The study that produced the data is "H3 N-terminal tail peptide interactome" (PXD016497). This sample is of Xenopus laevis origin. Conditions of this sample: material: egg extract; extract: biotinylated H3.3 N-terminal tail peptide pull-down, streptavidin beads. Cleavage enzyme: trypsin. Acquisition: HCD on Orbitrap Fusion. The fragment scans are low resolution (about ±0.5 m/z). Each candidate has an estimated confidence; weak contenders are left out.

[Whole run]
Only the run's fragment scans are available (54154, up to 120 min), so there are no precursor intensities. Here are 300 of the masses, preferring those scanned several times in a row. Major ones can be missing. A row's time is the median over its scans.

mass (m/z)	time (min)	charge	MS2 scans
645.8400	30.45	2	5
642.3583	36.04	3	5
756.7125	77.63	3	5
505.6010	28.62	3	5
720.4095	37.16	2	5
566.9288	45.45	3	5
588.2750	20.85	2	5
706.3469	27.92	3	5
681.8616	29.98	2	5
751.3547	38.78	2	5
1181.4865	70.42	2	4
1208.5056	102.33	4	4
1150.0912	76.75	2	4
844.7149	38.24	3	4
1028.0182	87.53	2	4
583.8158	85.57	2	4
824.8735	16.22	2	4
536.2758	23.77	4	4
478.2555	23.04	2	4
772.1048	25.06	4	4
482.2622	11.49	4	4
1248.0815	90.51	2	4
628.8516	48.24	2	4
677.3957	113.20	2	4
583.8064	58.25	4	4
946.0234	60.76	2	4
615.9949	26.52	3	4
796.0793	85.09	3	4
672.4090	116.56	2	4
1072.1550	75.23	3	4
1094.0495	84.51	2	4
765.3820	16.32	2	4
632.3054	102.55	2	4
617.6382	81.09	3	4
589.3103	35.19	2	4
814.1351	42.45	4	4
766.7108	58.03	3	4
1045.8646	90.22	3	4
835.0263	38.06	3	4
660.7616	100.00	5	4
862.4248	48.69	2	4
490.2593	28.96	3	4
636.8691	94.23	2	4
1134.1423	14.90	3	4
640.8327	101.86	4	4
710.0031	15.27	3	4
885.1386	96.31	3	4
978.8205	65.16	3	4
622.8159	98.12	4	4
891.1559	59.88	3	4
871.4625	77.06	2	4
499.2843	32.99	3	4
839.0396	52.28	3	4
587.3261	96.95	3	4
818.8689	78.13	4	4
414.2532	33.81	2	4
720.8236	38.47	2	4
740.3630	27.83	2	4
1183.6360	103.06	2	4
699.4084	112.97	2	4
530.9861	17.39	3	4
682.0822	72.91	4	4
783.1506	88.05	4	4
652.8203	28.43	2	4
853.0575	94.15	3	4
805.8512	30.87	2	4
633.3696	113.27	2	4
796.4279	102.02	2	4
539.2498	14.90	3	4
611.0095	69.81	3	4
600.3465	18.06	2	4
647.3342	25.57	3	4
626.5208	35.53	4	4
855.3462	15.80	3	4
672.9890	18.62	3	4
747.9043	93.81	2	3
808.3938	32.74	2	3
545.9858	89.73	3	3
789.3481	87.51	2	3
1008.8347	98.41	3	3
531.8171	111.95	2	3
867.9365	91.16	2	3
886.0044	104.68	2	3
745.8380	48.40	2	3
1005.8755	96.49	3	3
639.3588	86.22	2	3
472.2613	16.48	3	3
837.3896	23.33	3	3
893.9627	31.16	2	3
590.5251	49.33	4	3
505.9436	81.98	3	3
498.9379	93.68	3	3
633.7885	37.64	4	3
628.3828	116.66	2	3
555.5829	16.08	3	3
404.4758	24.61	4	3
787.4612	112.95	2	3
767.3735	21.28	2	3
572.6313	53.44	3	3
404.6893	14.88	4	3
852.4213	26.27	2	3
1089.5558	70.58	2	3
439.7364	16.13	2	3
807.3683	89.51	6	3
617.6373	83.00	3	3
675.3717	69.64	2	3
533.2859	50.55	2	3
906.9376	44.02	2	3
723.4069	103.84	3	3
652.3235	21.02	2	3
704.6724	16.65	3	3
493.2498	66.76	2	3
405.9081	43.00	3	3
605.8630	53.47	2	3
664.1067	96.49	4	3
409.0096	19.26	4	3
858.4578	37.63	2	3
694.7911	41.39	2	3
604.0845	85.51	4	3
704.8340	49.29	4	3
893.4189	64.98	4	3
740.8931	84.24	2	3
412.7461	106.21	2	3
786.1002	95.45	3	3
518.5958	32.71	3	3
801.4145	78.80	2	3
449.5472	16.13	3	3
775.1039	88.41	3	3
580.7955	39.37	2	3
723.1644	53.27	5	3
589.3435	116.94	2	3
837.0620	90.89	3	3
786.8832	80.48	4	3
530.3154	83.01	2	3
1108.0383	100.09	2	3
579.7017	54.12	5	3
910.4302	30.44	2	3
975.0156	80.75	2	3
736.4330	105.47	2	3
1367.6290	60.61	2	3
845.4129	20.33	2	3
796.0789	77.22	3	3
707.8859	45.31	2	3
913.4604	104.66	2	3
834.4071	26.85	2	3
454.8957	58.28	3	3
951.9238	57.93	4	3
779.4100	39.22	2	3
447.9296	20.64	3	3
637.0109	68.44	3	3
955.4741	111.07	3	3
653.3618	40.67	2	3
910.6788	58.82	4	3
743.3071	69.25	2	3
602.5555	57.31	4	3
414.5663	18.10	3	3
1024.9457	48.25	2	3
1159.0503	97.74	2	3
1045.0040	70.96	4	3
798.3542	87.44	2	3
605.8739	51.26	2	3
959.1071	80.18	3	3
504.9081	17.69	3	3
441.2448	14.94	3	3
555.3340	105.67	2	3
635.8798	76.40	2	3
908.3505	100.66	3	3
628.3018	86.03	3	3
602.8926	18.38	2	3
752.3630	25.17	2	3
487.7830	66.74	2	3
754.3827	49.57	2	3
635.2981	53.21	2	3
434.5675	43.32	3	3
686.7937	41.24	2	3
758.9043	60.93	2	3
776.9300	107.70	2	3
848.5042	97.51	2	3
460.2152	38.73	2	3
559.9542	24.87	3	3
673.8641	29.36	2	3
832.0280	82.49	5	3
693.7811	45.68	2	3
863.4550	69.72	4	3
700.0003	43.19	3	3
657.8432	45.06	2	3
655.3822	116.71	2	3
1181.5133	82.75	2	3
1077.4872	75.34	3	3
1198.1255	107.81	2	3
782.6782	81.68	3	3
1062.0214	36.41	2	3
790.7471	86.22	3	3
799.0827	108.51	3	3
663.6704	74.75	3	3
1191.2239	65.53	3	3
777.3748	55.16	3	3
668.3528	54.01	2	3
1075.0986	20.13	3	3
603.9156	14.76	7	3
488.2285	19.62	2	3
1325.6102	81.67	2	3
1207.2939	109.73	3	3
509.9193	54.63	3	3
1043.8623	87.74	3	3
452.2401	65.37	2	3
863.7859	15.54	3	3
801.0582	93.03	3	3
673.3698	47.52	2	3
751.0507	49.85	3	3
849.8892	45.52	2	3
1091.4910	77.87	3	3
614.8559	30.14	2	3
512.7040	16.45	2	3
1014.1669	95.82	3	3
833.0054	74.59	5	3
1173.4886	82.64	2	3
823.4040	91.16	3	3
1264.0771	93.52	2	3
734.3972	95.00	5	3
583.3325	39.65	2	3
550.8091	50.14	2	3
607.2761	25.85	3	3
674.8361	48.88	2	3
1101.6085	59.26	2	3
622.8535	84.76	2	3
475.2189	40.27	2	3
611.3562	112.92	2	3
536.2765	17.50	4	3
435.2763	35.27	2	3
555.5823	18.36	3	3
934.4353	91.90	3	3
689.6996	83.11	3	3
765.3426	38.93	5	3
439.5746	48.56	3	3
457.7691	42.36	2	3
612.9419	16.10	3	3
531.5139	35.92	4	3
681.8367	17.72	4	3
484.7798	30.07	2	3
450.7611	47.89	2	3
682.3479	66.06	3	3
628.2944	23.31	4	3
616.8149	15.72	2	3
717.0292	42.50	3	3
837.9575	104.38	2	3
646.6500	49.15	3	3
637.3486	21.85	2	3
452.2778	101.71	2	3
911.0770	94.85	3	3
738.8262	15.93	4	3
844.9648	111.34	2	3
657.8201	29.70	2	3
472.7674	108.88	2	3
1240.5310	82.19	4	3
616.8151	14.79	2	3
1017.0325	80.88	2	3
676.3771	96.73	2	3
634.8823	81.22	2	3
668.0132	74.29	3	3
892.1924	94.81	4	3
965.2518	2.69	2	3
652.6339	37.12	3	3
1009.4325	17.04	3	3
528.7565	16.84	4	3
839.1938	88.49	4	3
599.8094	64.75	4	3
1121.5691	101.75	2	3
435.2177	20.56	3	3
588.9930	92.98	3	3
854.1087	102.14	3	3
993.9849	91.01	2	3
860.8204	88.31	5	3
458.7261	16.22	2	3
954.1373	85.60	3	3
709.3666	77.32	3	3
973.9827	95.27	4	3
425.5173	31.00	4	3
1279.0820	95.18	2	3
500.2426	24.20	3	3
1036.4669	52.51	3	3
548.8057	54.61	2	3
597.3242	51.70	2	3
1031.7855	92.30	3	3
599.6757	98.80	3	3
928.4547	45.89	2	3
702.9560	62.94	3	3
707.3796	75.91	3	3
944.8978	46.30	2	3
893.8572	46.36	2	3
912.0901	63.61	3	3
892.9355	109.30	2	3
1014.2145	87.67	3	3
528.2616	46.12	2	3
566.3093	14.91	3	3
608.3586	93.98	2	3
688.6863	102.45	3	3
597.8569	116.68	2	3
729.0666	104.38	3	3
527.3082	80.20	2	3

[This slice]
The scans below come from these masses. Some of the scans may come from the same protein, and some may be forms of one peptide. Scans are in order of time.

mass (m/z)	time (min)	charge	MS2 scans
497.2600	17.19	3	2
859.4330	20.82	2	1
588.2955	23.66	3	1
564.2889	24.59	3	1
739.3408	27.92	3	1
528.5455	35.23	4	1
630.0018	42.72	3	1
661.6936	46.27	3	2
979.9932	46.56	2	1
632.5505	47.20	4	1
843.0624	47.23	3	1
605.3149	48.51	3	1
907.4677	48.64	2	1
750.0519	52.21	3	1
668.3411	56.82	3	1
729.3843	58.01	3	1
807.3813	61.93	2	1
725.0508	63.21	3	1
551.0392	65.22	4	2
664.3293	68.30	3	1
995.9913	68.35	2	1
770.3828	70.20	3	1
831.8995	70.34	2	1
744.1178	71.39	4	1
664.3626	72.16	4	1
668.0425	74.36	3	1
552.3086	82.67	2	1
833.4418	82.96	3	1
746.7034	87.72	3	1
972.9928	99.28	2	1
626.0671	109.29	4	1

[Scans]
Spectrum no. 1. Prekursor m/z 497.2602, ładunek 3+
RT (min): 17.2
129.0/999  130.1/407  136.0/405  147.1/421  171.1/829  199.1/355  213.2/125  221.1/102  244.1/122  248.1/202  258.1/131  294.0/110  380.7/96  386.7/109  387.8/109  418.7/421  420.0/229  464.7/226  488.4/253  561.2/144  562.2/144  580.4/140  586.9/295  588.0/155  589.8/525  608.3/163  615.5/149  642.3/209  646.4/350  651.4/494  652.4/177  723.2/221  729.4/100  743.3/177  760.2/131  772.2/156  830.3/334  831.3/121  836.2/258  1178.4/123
Sequence: VVIGYQSHADTATK
Posterior probability: 99%
Source protein: Eukaryotic translation initiation factor 4E (eif4e, P48597)
Interpreted peaks: y1 (147.1), y2 (248.1), y4 (420.0), y7 (743.3), y8 (830.3), y10^2 (561.2), y11 (1178.4), y11^2 (589.8), y12^2 (646.4), b2 (199.1), y1-H2O (129.0), b3-H2O (294.0), b6-H2O (642.3), a2 (171.1), Imm-Y (136.0), y8 iso1 (831.3)

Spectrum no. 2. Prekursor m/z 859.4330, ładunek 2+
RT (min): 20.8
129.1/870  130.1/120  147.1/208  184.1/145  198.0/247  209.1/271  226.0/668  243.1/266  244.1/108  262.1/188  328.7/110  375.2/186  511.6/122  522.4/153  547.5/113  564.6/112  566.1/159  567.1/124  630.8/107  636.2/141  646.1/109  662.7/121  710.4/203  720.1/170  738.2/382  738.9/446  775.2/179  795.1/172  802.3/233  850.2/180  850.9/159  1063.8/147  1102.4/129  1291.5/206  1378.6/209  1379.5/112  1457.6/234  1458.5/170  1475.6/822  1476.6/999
Sequence: NKPSGTETNDSLVLDK
Posterior probability: 99%
Source protein: Transcription factor IIIA (gtf3a, A2VD71)
Interpreted peaks: y1 (147.1), y2 (262.1), y3 (375.2), y12 (1291.5), y13 (1378.6), y14 (1475.6), y14^2 (738.2), y15^2 (802.3), b2 (243.1), y1-H2O (129.1), y14-H2O (1457.6), b2-NH3 (226.0), p-H2O^2 (850.2), y13 iso1 (1379.5), y14-H2O iso1 (1458.5)

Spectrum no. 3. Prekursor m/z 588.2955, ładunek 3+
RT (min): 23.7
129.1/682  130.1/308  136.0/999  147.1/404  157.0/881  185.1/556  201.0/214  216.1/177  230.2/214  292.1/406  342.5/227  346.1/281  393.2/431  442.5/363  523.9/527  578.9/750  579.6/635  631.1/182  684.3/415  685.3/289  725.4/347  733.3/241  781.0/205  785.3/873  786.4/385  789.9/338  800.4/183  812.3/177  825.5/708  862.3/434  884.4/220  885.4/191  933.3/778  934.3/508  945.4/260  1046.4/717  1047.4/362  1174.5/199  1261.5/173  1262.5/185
Sequence: IAESTSQLAEEEEKAK
Posterior probability: 99%
Source protein: Myosin, heavy chain 10, Non-muscle S homeolog isoform X1 (myh10.S, A0A1L8EN71)
Interpreted peaks: y1 (147.1), y3 (346.1), y6 (733.3), y7 (862.3), y8 (933.3), y9 (1046.4), y9^2 (523.9), y10 (1174.5), y11 (1261.5), y11^2 (631.1), y13^2 (725.4), y14^2 (789.9), y15^2 (825.5), b2 (185.1), y1-H2O (129.1), y14-H2O^2 (781.0), b8-H2O (812.3), b9-NH3 (884.4), a2 (157.0), y2-NH3 or b4^2 (201.0), y8 iso1 (934.3), y9 iso1 (1047.4)

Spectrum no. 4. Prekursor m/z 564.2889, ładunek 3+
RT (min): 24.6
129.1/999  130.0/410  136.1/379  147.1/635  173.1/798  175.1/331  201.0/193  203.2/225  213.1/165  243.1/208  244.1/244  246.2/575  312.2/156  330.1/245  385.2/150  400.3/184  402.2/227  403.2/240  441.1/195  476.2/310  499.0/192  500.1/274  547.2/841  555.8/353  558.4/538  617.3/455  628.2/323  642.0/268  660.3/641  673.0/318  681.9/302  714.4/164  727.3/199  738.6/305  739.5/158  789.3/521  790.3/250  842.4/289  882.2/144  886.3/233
Sequence: QSLESDNKELATEVK
Posterior probability: 99%
Source protein: Myosin, heavy chain 10, Non-muscle S homeolog isoform X1 (myh10.S, A0A1L8EN71)
Interpreted peaks: y1 (147.1), y2 (246.2), y4 (476.2), y5 (547.2), y6 (660.3), y7 (789.3), y11^2 (617.3), y12^2 (681.9), y13^2 (738.6), y1-H2O (129.1), b3-NH3 (312.2), b4-NH3 (441.1), b13-H2O^2 (714.4), p-H2O^3 (558.4), y7 iso1 (790.3)

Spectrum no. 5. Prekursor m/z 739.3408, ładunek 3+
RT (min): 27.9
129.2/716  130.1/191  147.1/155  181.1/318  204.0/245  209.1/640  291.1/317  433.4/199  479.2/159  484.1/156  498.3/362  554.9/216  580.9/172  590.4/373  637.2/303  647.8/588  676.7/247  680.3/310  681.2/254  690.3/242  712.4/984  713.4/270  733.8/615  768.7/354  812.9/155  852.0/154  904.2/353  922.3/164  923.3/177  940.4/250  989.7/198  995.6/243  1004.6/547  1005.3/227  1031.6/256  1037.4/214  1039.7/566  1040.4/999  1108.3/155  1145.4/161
Sequence: HAEQERDELADEISNSTSGK
Posterior probability: 99%
Source protein: Myosin, heavy chain 10, Non-muscle S homeolog isoform X1 (myh10.S, A0A1L8EN71)
Interpreted peaks: y1 (147.1), y2 (204.0), y3 (291.1), y5 (479.2), y7 (680.3), y9 (922.3), y10 (1037.4), y17^2 (940.4), y18^2 (1004.6), y19^2 (1040.4), b2 (209.1), b8^2 (498.3), b10^2 (590.4), b11^2 (647.8), b12^2 (712.4), b13^2 (768.7), a2 (181.1), y11^2 or b9^2 (554.9), y18-H2O^2 or b8 (995.6), y11 or b9 (1108.3)

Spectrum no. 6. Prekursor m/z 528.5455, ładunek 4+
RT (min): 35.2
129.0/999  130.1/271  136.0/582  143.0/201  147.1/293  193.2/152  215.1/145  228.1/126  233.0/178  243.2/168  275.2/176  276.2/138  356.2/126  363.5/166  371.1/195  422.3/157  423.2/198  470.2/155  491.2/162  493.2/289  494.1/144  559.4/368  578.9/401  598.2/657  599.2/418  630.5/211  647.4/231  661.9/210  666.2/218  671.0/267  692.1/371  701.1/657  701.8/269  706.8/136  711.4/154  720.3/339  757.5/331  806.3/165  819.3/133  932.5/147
Sequence: KVQGGGALEDSHLVAGVAFKK
Posterior probability: 99%
Source protein: T-complex protein 1 subunit eta (LOC495278, Q7ZYP8)
Interpreted peaks: y1 (147.1), y2 (275.2), y3 (422.3), y4 (493.2), y7 (720.3), y8 (819.3), y9 (932.5), y11^2 (578.9), y13^2 (701.1), y14^2 (757.5), y20^3 (661.9), b2 (228.1), b5 (470.2), b7 (598.2), b8 (711.4), y1-H2O (129.0), b8^2 or b3 (356.2)

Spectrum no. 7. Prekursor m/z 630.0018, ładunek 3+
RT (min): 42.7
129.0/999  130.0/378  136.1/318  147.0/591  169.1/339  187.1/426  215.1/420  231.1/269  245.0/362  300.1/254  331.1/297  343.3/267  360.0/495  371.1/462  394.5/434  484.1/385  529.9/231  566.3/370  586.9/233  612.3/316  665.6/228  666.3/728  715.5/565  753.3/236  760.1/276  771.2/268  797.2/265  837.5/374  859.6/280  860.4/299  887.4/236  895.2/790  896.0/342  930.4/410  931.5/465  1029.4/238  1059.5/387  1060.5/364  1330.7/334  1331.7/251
Sequence: VDDEVGTIEGLEEVKKK
Posterior probability: 99%
Source protein: Myosin, heavy chain 10, Non-muscle S homeolog isoform X1 (myh10.S, A0A1L8EN71)
Interpreted peaks: y1 (147.0), y8 (930.4), y9 (1059.5), y10^2 (586.9), y12 (1330.7), y12^2 (666.3), y13^2 (715.5), y15^2 (837.5), y16^2 (895.2), b2 (215.1), y1-H2O (129.0), a2 (187.1), y14-H2O^2 or y14-NH3^2 (771.2), y12 iso1 (1331.7)

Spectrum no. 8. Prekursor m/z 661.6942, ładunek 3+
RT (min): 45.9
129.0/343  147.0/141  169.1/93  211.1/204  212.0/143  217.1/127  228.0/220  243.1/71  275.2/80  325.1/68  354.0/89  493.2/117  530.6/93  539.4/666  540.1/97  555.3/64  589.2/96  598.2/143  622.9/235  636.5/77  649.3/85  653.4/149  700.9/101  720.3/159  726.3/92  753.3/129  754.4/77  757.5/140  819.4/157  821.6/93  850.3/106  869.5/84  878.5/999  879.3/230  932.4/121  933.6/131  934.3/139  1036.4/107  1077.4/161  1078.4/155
Against scan 6, the neutral mass is about 128.09 Da lighter. Shared peaks include scan 6's y1, y2, y4, y7, y8, y9, y13^2 and y14^2.
Sequence: VQGGGALEDSHLVAGVAFKK
Posterior probability: 99%
Source protein: T-complex protein 1 subunit eta (LOC495278, Q7ZYP8)
Interpreted peaks: y1 (147.0), y2 (275.2), y4 (493.2), y6 (649.3), y7 (720.3), y8 (819.4), y9 (932.4), y12^2 (636.5), y13^2 (700.9), y14^2 (757.5), y16^2 (821.6), y17^2 (850.3), y18^2 (878.5), b2 (228.0), y1-H2O (129.0), y18-H2O^2 (869.5), y19-H2O^2 (933.6), b2-NH3 (211.1), a7 (555.3)

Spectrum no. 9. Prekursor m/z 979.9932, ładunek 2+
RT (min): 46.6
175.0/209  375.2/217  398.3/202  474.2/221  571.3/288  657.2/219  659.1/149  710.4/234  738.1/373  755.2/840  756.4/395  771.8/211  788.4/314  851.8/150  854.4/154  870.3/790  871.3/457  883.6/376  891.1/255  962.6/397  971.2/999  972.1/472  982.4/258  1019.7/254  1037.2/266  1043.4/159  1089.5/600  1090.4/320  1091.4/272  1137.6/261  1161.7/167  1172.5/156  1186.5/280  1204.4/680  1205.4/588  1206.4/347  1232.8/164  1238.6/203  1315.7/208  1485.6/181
Sequence: LQRELDDATEANEVLSR
Posterior probability: 90%
Source protein: Myosin, heavy chain 10, Non-muscle S homeolog isoform X1 (myh10.S, A0A1L8EN71)
Interpreted peaks: y1 (175.0), y3 (375.2), y4 (474.2), y7 (788.4), y10 (1089.5), y11 (1204.4), b3 (398.3), b6 (755.2), b7 (870.3), b13 (1485.6), y11-H2O (1186.5), p-H2O^2 (971.2), b6 iso1 (756.4), b7 iso1 (871.3), y10 iso1 (1090.4), y11 iso1 (1205.4)

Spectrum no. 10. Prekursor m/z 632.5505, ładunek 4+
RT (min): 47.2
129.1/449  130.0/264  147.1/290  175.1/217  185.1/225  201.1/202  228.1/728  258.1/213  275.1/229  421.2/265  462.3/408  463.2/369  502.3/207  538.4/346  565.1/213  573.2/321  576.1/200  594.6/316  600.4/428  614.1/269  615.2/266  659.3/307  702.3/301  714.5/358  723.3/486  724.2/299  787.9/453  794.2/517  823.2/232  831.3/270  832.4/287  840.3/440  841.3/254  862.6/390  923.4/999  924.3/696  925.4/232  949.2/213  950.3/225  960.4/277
Sequence: MQTHVQDLEEQLDEEEAARQK
Posterior probability: 99%
Source protein: Myosin, heavy chain 10, Non-muscle S homeolog isoform X1 (myh10.S, A0A1L8EN71)
Interpreted peaks: y1 (147.1), y2 (275.1), y4 (502.3), y5 (573.2), y6 (702.3), y7 (831.3), y8 (960.4), y9^2 (538.4), y10^2 (594.6), y11^2 (659.3), y12^2 (723.3), y13^2 (787.9), b7 (840.3), b7^2 (421.2), y1-H2O (129.1), y2-NH3 (258.1), b7-NH3 (823.2), b7 iso1 (841.3)

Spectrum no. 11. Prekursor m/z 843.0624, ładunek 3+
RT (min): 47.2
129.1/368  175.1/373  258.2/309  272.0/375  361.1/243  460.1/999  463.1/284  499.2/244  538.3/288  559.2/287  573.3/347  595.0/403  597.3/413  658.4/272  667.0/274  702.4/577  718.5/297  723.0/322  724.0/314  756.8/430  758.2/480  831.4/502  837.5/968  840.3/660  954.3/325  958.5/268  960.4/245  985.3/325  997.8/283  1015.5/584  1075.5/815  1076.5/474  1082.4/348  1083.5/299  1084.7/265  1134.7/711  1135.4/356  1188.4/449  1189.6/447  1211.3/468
Same neutral mass as scan 10, in a different charge state and at about the same time. The peaks in common include that scan's b7, y5, y6, y7, y8, y9^2 and y10^2.
Sequence: MQTHVQDLEEQLDEEEAARQK
Posterior probability: 99%
Source protein: Myosin, heavy chain 10, Non-muscle S homeolog isoform X1 (myh10.S, A0A1L8EN71)
Interpreted peaks: y5 (573.3), y6 (702.4), y7 (831.4), y8 (960.4), y9 (1075.5), y9^2 (538.3), y10 (1188.4), y10^2 (595.0), y17^2 (1015.5), y19^2 (1134.7), y19^3 (756.8), b3 (361.1), b5 (597.3), b7 (840.3), b9 (1082.4), y1-H2O (129.1), b12-NH3^2 (718.5), y18^3 or y12^2 (723.0), y9 iso1 (1076.5), b9 iso1 (1083.5)

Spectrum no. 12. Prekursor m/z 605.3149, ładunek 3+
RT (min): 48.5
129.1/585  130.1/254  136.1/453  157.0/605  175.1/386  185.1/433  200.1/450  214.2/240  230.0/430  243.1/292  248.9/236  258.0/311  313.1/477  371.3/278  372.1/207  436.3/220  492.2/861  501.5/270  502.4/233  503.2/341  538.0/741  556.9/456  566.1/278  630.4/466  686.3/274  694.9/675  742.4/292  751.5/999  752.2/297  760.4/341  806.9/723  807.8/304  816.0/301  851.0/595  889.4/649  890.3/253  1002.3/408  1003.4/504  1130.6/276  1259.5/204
Sequence: IAQLEEQLEQEAKER
Posterior probability: 99%
Source protein: Myosin, heavy chain 10, Non-muscle S homeolog isoform X1 (myh10.S, A0A1L8EN71)
Interpreted peaks: y1 (175.1), y4 (503.2), y6 (760.4), y7 (889.4), y8 (1002.3), y9 (1130.6), y9^2 (566.1), y10 (1259.5), y10^2 (630.4), y11^2 (694.9), y12^2 (751.5), y14^2 (851.0), b2 (185.1), b3 (313.1), y7-H2O^2 (436.3), a2 or y1-H2O (157.0), y12^3 or y8^2 (501.5), y11-NH3^2 or y11-H2O^2 (686.3), y12-H2O^2 or y6-H2O (742.4), y7 iso1 (890.3)

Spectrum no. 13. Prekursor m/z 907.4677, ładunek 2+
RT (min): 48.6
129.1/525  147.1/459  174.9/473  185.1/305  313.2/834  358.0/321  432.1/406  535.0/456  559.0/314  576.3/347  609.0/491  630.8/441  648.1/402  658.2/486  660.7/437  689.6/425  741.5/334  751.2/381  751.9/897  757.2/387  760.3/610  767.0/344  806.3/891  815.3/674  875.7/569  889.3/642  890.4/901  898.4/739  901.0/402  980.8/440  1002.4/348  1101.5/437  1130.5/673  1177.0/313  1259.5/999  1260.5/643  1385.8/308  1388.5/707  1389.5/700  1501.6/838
Same neutral mass as scan 12, in a different charge state and at about the same time. Shared peaks include that scan's b3, y1, y6, y7, y8, y9, y10 and y12^2.
Sequence: IAQLEEQLEQEAKER
Posterior probability: 99%
Source protein: Myosin, heavy chain 10, Non-muscle S homeolog isoform X1 (myh10.S, A0A1L8EN71)
Interpreted peaks: y1 (174.9), y3 (432.1), y6 (760.3), y7 (889.3), y8 (1002.4), y9 (1130.5), y10 (1259.5), y11 (1388.5), y12 (1501.6), y12^2 (751.2), y13^2 (815.3), b2 (185.1), b3 (313.2), p-H2O^2 (898.4), y10 iso1 (1260.5), y11 iso1 (1389.5)

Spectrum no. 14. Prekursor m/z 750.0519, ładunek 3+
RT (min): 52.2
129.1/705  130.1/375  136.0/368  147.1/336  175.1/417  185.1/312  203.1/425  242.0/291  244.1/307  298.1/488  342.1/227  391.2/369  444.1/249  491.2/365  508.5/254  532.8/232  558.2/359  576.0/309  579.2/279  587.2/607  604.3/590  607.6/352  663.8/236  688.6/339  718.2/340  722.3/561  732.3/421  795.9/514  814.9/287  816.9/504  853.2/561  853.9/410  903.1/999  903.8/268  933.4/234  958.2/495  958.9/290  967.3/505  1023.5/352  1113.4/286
Sequence: TTLQVDTLNSELAAERSSGQK
Posterior probability: 90%
Source protein: Myosin, heavy chain 10, Non-muscle S homeolog isoform X1 (myh10.S, A0A1L8EN71)
Interpreted peaks: y1 (147.1), y9 (933.4), y13^2 (688.6), y15^2 (795.9), y16^2 (853.2), y17^2 (903.1), y18^2 (967.3), y19^2 (1023.5), b2 (203.1), b4 (444.1), b18^2 (958.9), y1-H2O (129.1), y11-H2O^2 (579.2), b2-H2O (185.1), a2 (175.1)

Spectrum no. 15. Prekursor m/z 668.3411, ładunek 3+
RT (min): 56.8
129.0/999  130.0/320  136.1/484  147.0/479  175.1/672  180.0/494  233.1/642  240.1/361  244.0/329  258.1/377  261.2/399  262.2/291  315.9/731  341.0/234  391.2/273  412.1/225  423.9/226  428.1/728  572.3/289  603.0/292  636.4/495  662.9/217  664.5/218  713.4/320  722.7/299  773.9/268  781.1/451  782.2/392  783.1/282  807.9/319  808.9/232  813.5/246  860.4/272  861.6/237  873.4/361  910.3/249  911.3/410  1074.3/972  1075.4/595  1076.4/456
Sequence: KEMGLGDDNDDLKALIQK
Posterior probability: 98%
Source protein: DnaJ homolog subfamily C member 9 (XELAEV_18034826mg, A0A974CEM3)
Interpreted peaks: y1 (147.0), y5 (572.3), y7 (813.5), y13^2 (722.7), y15^2 (807.9), y16^2 (873.4), b2 (258.1), b8^2 (423.9), y1-H2O (129.0), b2-H2O (240.1), b4-H2O (428.1)

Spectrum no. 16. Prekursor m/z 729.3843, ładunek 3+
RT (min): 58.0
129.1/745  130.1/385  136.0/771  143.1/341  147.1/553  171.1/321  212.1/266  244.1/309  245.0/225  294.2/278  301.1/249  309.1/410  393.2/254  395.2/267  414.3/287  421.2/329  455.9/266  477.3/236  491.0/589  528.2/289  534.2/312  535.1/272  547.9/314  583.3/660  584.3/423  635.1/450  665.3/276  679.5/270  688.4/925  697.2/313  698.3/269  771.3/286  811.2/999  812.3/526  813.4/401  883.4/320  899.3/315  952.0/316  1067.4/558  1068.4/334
Sequence: VAIHYINPPNPAKDNFTFK
Posterior probability: 99%
Source protein: Rae1 protein homolog (rae1.S, Q7ZZY7)
Interpreted peaks: y1 (147.1), y2 (294.2), y3 (395.2), y6 (771.3), y7 (899.3), y9 (1067.4), y9^2 (534.2), y12^2 (688.4), y15^2 (883.4), y16^2 (952.0), b2 (171.1), b4 (421.2), b6 (697.2), b7 (811.2), y1-H2O (129.1), a2 (143.1), a4 (393.2), y12-H2O^2 or b6-H2O (679.5), Imm-Y (136.0), b7 iso1 (812.3), y9 iso1 (1068.4)

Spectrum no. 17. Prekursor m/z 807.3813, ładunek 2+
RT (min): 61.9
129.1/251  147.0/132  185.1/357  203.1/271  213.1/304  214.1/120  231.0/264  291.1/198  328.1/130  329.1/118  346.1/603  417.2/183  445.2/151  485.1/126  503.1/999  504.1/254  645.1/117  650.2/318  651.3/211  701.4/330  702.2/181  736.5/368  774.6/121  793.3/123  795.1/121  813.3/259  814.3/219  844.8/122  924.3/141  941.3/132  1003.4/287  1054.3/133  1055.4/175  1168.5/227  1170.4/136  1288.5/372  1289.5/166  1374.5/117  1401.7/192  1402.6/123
Sequence: MVDASTLTDPAMFSK
Posterior probability: 90%
Could also be: TEDVNLQYFPDSGK as its M+1 isotope, probability 5%
Source protein: THAP-type domain-containing protein (XELAEV_18045543mg, A0A974C157)
Interpreted peaks under the best match: y1 (147.0), y7 (795.1), b2 (231.0), b3 (346.1), b4 (417.2), y1-H2O (129.1), b2-H2O (213.1), b3-H2O (328.1), a2 (203.1), a10 (1003.4)

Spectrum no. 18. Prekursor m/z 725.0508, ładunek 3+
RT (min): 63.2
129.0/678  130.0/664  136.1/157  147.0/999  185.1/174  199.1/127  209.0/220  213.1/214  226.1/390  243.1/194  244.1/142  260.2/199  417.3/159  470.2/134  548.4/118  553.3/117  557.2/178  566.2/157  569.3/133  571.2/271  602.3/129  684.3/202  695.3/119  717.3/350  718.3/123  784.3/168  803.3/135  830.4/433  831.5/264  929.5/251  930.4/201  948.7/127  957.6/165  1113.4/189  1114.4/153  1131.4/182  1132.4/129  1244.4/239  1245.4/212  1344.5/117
Against scan 2, the neutral mass is about 455.28 Da heavier. Shared peaks include that scan's b2. Shifted by that mass: scan 2's y1 to 602.3 (y5 here), y2 to 717.3 (y6 here), y3 to 830.4 (y7 here).
Sequence: NKPSGTETNDSLVLDKLTLQ
Posterior probability: 90%
Source protein: Transcription factor IIIA (gtf3a, A2VD71)
Interpreted peaks: y1 (147.0), y2 (260.2), y5 (602.3), y6 (717.3), y7 (830.4), y8 (929.5), b2 (243.1), b11 (1131.4), b11^2 (566.2), b12 (1244.4), b18^2 (957.6), y1-H2O (129.0), b2-NH3 (226.1), b11-H2O (1113.4), a6 or b11-H2O^2 (557.2), y6 iso1 (718.3), y7 iso1 (831.5), b11-H2O iso1 (1114.4), b11 iso1 (1132.4), b12 iso1 (1245.4)

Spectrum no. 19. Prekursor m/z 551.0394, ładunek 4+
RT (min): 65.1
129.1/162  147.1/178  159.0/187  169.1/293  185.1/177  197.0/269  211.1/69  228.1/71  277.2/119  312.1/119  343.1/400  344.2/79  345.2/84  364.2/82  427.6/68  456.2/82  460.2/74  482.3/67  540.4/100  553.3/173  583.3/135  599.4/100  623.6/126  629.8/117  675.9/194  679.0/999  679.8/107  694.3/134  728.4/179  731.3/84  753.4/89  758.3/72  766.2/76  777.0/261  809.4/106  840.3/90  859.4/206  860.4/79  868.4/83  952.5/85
Sequence: IAIWTTEFENKDAVTHIGR
Posterior probability: 99%
Source protein: Eukaryotic translation initiation factor 4E (eif4e, P48597)
Interpreted peaks: y3 (345.2), y4 (482.3), y5 (583.3), y7 (753.4), y8 (868.4), y12^2 (694.3), y13^2 (758.3), y14^2 (809.4), y15^2 (859.4), y16^2 (952.5), b2 (185.1), a4 (456.2), Imm-W (159.0)

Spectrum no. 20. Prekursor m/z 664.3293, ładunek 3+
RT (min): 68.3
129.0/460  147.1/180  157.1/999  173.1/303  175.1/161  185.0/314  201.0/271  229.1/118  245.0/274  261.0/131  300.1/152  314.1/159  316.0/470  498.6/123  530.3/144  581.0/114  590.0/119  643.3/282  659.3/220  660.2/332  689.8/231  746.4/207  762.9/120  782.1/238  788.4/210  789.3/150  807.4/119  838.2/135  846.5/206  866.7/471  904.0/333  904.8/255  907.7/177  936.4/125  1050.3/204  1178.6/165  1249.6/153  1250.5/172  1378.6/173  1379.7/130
Sequence: ALDEALEAQDEFERLNK
Posterior probability: 99%
Source protein: Myosin, heavy chain 10, Non-muscle S homeolog isoform X1 (myh10.S, A0A1L8EN71)
Interpreted peaks: y1 (147.1), y2 (261.0), y4 (530.3), y5 (659.3), y8 (1050.3), y9 (1178.6), y9^2 (590.0), y10 (1249.6), y11 (1378.6), y11^2 (689.8), y12^2 (746.4), y13^2 (782.1), y14^2 (846.5), y15^2 (904.0), b2 (185.0), b3 (300.1), y1-H2O (129.0), y6-H2O (788.4), a2 (157.1), y11 iso1 (1379.7)

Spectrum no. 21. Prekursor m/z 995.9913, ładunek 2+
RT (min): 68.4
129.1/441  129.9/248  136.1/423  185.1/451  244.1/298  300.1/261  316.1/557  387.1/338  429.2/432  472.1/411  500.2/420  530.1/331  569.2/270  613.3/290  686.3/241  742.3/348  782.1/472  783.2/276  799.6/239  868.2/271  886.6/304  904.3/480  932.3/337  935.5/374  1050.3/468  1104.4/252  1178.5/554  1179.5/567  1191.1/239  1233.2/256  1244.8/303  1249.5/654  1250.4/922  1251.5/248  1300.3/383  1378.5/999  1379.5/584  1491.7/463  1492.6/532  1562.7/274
Same neutral mass as scan 20, at another charge and at about the same time. The peaks in common include scan 20's b3, y4, y8, y9, y10, y11, y13^2 and y15^2.
Sequence: ALDEALEAQDEFERLNK
Posterior probability: 99%
Source protein: Myosin, heavy chain 10, Non-muscle S homeolog isoform X1 (myh10.S, A0A1L8EN71)
Interpreted peaks: y4 (530.1), y7 (935.5), y8 (1050.3), y9 (1178.5), y10 (1249.5), y11 (1378.5), y12 (1491.7), y13 (1562.7), y13^2 (782.1), y15^2 (904.3), b2 (185.1), b3 (300.1), b4 (429.2), b5 (500.2), b6 (613.3), b7 (742.3), y1-H2O (129.1), y2-NH3 (244.1), y11 iso1 (1379.5), y12 iso1 (1492.6)

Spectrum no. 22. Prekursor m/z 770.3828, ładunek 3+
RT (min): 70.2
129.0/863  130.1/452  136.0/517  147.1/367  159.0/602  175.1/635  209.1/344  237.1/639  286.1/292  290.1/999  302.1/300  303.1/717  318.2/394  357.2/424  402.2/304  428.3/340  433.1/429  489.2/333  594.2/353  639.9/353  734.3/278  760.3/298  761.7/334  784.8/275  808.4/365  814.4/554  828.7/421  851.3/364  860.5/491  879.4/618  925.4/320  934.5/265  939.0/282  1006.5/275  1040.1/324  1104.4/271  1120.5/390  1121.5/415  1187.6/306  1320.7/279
Sequence: MWDLNSNQSIQIAQHDAPIK
Posterior probability: 90%
Source protein: Rae1 protein homolog (rae1.S, Q7ZZY7)
Interpreted peaks: y1 (147.1), y3 (357.2), y4 (428.3), y7 (808.4), y8 (879.4), y10 (1120.5), y12 (1320.7), y17^2 (939.0), b2 (318.2), b3 (433.1), y1-H2O (129.0), a2 (290.1), Imm-W (159.0)

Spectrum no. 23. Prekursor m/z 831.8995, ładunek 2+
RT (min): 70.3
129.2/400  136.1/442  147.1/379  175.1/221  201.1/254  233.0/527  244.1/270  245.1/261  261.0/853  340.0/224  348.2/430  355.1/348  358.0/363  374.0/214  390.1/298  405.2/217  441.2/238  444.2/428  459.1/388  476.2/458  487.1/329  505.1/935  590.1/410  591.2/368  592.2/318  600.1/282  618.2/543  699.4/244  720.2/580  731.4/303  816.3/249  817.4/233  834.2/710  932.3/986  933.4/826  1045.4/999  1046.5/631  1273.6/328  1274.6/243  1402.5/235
Sequence: MEEDILVLEDQNSK
Posterior probability: 99%
Source protein: Myosin, heavy chain 10, Non-muscle S homeolog isoform X1 (myh10.S, A0A1L8EN71)
Interpreted peaks: y1 (147.1), y3 (348.2), y4 (476.2), y5 (591.2), y6 (720.2), y8 (932.3), y9 (1045.4), y11 (1273.6), y12 (1402.5), b2 (261.0), b3 (390.1), b4 (505.1), b5 (618.2), b6 (731.4), y4-NH3 (459.1), y7-NH3 (816.3), b4-H2O (487.1), b5-H2O (600.1), a2 (233.0), y9 iso1 (1046.5), y11 iso1 (1274.6)

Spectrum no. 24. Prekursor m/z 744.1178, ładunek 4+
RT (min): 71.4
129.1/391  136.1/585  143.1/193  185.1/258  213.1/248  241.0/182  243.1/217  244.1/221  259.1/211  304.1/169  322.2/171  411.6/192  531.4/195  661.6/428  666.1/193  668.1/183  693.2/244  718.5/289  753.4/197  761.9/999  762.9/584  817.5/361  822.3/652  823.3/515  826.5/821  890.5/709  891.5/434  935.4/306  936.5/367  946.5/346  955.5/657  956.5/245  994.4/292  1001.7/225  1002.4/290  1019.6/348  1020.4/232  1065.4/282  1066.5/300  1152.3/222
Sequence: IAHLEEELEEEQSNMELLNDRFRK as its M+1 isotope
Posterior probability: 98%
Source protein: Myosin, heavy chain 10, Non-muscle S homeolog isoform X1 (myh10.S, A0A1L8EN71)
Interpreted peaks: y8^2 (531.4), y11^2 (718.5), y12^2 (761.9), y14^2 (890.5), y15^2 (955.5), y16^2 (1019.6), b2 (185.1), b3 (322.2), b6 (693.2), b7 (822.3), b7^2 (411.6), b8 (935.4), y1-H2O (129.1), b3-H2O or y4^2 (304.1), y10^2 or b11^2 (661.6)

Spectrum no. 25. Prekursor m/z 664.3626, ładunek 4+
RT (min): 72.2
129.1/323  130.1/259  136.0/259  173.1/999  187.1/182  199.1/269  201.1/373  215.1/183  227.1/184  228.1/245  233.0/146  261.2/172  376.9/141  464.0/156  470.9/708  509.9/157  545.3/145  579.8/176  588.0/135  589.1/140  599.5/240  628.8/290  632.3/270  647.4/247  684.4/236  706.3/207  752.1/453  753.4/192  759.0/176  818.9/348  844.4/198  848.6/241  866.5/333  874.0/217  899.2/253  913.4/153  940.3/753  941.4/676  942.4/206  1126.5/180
Sequence: SLEAARGNGTSMISLIIPPKDQISR
Posterior probability: 90%
Source protein: Eukaryotic peptide chain release factor subunit 1 (etf1, P35615)
Interpreted peaks: y8 (940.3), y8^2 (470.9), y12^2 (684.4), y21^3 (752.1), y23^3 (818.9), b2 (201.1), a2 (173.1)

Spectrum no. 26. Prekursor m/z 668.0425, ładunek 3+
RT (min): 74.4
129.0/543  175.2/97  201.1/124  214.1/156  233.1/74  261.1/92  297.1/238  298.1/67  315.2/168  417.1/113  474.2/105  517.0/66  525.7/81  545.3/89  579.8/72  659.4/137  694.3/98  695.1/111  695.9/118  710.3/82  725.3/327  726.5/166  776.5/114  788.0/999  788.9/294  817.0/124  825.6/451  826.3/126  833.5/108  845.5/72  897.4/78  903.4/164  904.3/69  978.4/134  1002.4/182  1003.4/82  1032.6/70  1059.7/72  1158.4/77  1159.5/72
Sequence: (pyro)-QLKPYVEEGLHPQVIIR
Posterior probability: 99%
Source protein: T-complex protein 1 subunit eta (LOC495278, Q7ZYP8)
Interpreted peaks: y1 (175.2), y3^2 (201.1), y6 (725.3), y9 (1032.6), y9^2 (517.0), y12^2 (695.9), y14^2 (825.6), y7-NH3 (845.5), b6-H2O (694.3), y6 iso1 (726.5)

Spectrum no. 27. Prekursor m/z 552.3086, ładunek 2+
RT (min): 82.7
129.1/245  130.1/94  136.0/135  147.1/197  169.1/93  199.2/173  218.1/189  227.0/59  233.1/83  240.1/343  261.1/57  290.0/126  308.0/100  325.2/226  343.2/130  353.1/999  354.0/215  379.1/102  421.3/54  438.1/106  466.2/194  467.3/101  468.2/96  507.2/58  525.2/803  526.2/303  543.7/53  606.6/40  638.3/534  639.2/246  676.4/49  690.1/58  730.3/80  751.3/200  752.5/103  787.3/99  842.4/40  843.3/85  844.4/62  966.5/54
Sequence: (pyro)-QQLLIGSYAK
Posterior probability: 99%
Source protein: T-complex protein 1 subunit eta (LOC495278, Q7ZYP8)
Interpreted peaks: y1 (147.1), y2 (218.1), y4 (468.2), y5 (525.2), y6 (638.3), y7 (751.3), b2 (240.1), b3 (353.1), b4 (466.2), y1-H2O (129.1), y5-H2O (507.2), a3 (325.2), a4 (438.1), Imm-Y (136.0), b3 iso1 (354.0), y5 iso1 (526.2), y6 iso1 (639.2), y7 iso1 (752.5)

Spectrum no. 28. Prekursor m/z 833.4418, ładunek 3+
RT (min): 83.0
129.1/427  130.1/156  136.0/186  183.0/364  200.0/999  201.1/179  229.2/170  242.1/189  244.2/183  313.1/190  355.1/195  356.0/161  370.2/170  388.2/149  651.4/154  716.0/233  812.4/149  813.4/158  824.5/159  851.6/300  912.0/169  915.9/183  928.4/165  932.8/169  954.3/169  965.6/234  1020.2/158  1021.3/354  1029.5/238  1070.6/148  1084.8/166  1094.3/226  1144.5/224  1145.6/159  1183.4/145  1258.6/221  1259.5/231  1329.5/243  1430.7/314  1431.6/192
Sequence: AQLQQVESALTANGENDDLLKLK
Posterior probability: 99%
Source protein: Survival of motor neuron-related-splicing factor 30 (XELAEV_18034223mg, A0A974CDL2)
Interpreted peaks: y3 (388.2), y10 (1144.5), y11 (1258.6), y12 (1329.5), y13 (1430.7), y13^2 (716.0), y16^2 (851.6), y17^2 (915.9), y18^2 (965.6), y19^2 (1029.5), b2 (200.0), b3 (313.1), y1-H2O (129.1), y3-H2O (370.2), y9-NH3 (1070.6), b2-NH3 (183.0), b6-NH3 (651.4), y10 iso1 (1145.6), y13 iso1 (1431.6)

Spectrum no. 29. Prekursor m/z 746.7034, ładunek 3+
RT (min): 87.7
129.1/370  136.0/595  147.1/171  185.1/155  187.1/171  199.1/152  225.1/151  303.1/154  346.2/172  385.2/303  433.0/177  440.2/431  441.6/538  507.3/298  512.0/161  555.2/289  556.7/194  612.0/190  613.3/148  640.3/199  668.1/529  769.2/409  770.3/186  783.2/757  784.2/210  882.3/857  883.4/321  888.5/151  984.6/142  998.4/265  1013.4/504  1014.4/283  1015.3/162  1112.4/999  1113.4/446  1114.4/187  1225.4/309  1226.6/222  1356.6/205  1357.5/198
Sequence: NRLQQELDDLMVDLDHQR
Posterior probability: 99%
Source protein: Myosin, heavy chain 10, Non-muscle S homeolog isoform X1 (myh10.S, A0A1L8EN71)
Interpreted peaks: y2 (303.1), y3 (440.2), y4 (555.2), y5 (668.1), y6 (783.2), y8 (1013.4), y8^2 (507.3), y16^2 (984.6), b2^2 (136.0), b4 (512.0), b5 (640.3), b6 (769.2), b6^2 (385.2), b9 (1112.4), b9^2 (556.7), b10 (1225.4), b7^2 or y7^2 (441.6), y7 or b7 (882.3), b11 or y11 (1356.6), b6 iso1 (770.3), y6 iso1 (784.2), y8 iso1 (1014.4), b9 iso1 (1113.4), b10 iso1 (1226.6)

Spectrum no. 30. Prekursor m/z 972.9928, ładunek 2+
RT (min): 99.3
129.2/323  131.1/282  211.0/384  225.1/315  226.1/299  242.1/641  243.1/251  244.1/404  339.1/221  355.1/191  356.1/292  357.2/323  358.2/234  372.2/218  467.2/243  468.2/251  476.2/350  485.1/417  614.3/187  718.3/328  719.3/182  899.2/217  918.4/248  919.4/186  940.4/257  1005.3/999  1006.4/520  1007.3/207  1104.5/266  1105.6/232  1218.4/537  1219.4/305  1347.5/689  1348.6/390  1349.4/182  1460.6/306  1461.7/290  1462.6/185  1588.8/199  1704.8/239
Sequence: LQNELENVSSLLEEAEK
Posterior probability: 99%
Source protein: Myosin, heavy chain 10, Non-muscle S homeolog isoform X1 (myh10.S, A0A1L8EN71)
Interpreted peaks: y4 (476.2), y6 (718.3), y8 (918.4), y9 (1005.3), y10 (1104.5), y11 (1218.4), y12 (1347.5), y13 (1460.6), b2 (242.1), b3 (356.1), b4 (485.1), b8 (940.4), b2-NH3 (225.1), b3-NH3 (339.1), b4-H2O (467.2), b4-NH3 (468.2), y6 iso1 (719.3), y8 iso1 (919.4), y9 iso1 (1006.4), y10 iso1 (1105.6), y11 iso1 (1219.4), y12 iso1 (1348.6), y13 iso1 (1461.7)

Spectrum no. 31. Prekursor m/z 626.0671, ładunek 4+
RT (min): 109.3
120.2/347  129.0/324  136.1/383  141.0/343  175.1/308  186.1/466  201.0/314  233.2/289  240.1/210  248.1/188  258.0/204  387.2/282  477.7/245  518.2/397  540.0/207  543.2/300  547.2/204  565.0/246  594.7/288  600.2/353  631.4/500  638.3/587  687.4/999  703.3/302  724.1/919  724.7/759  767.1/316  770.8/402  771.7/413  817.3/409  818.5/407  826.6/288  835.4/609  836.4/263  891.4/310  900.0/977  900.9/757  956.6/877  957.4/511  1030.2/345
Sequence: GGAEQFLEETERSLHDAIMIVR
Posterior probability: 99%
Source protein: T-complex protein 1 subunit eta (LOC495278, Q7ZYP8)
Interpreted peaks: y1 (175.1), y3 (387.2), y4 (518.2), y5 (631.4), y7 (817.3), y8^2 (477.7), y13^2 (770.8), y14^2 (835.4), y15^2 (900.0), y16^2 (956.6), y16^3 (638.3), y17^2 (1030.2), y17^3 (687.4), b3 (186.1), b7 (703.3), y14-H2O^2 (826.6), Imm-F (120.2)

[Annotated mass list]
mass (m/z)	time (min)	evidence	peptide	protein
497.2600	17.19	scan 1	VVIGYQSHADTATK	eif4e
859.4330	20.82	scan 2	NKPSGTETNDSLVLDK	gtf3a
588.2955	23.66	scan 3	IAESTSQLAEEEEKAK	myh10.S
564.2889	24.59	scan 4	QSLESDNKELATEVK	myh10.S
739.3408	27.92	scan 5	HAEQERDELADEISNSTSGK	myh10.S
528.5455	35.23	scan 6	KVQGGGALEDSHLVAGVAFKK	T-complex protein 1 subunit eta (Q7ZYP8)
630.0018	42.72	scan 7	VDDEVGTIEGLEEVKKK	myh10.S
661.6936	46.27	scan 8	VQGGGALEDSHLVAGVAFKK	T-complex protein 1 subunit eta (Q7ZYP8)
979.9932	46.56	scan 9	LQRELDDATEANEVLSR	myh10.S
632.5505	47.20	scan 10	MQTHVQDLEEQLDEEEAARQK	myh10.S
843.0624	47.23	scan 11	MQTHVQDLEEQLDEEEAARQK	myh10.S
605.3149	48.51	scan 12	IAQLEEQLEQEAKER	myh10.S
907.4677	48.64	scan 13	IAQLEEQLEQEAKER	myh10.S
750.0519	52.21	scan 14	TTLQVDTLNSELAAERSSGQK	myh10.S
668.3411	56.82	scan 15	KEMGLGDDNDDLKALIQK	DnaJ homolog subfamily C member 9 (A0A974CEM3)
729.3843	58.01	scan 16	VAIHYINPPNPAKDNFTFK	rae1.S
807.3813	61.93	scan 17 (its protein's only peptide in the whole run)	MVDASTLTDPAMFSK	THAP-type domain-containing protein (A0A974C157) (rests on one peptide)
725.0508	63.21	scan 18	NKPSGTETNDSLVLDKLTLQ	gtf3a
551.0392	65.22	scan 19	IAIWTTEFENKDAVTHIGR	eif4e
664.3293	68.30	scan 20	ALDEALEAQDEFERLNK	myh10.S
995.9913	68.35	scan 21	ALDEALEAQDEFERLNK	myh10.S
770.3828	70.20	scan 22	MWDLNSNQSIQIAQHDAPIK	rae1.S
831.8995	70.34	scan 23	MEEDILVLEDQNSK	myh10.S
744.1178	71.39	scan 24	IAHLEEELEEEQSNMELLNDRFRK as its M+1 isotope	myh10.S
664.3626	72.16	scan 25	SLEAARGNGTSMISLIIPPKDQISR	etf1
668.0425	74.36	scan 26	(pyro)-QLKPYVEEGLHPQVIIR	T-complex protein 1 subunit eta (Q7ZYP8)
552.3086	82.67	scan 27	(pyro)-QQLLIGSYAK	T-complex protein 1 subunit eta (Q7ZYP8)
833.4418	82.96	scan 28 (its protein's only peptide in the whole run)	AQLQQVESALTANGENDDLLKLK	Survival of motor neuron-related-splicing factor 30 (A0A974CDL2) (rests on one peptide)
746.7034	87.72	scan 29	NRLQQELDDLMVDLDHQR	myh10.S
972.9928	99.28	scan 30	LQNELENVSSLLEEAEK	myh10.S
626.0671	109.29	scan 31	GGAEQFLEETERSLHDAIMIVR	T-complex protein 1 subunit eta (Q7ZYP8)

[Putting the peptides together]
- Scans 1 and 19: 2 peptides of Eukaryotic translation initiation factor 4E (eif4e, P48597). These scans cover residues 159-177 and 189-202 of its 213 residues.
- Scans 2 and 18: 2 peptides of Transcription factor IIIA (gtf3a, A2VD71). These scans cover residues 325-344 of its 344 residues.
- Scans 3, 4, 5, 7, 9, 10, 11, 12, 13, 14, 20, 21, 23, 24, 29 and 30: 13 peptides of Myosin, heavy chain 10, Non-muscle S homeolog isoform X1 (myh10.S, A0A1L8EN71). These scans cover residues 964-984, 999-1012, 1024-1039, 1243-1257, 1301-1317, 1396-1412, 1439-1456, 1507-1523, 1721-1740, 1754-1798, 1839-1853 and 1919-1935 of its 1993 residues.
- Scans 6, 8, 26, 27 and 31: 5 peptides of T-complex protein 1 subunit eta (LOC495278, Q7ZYP8). These scans cover residues 125-141, 217-237, 395-416 and 450-459 of its 561 residues.
- Scans 16 and 22: 2 peptides of Rae1 protein homolog (rae1.S, Q7ZZY7). These scans cover residues 112-131 and 240-258 of its 368 residues.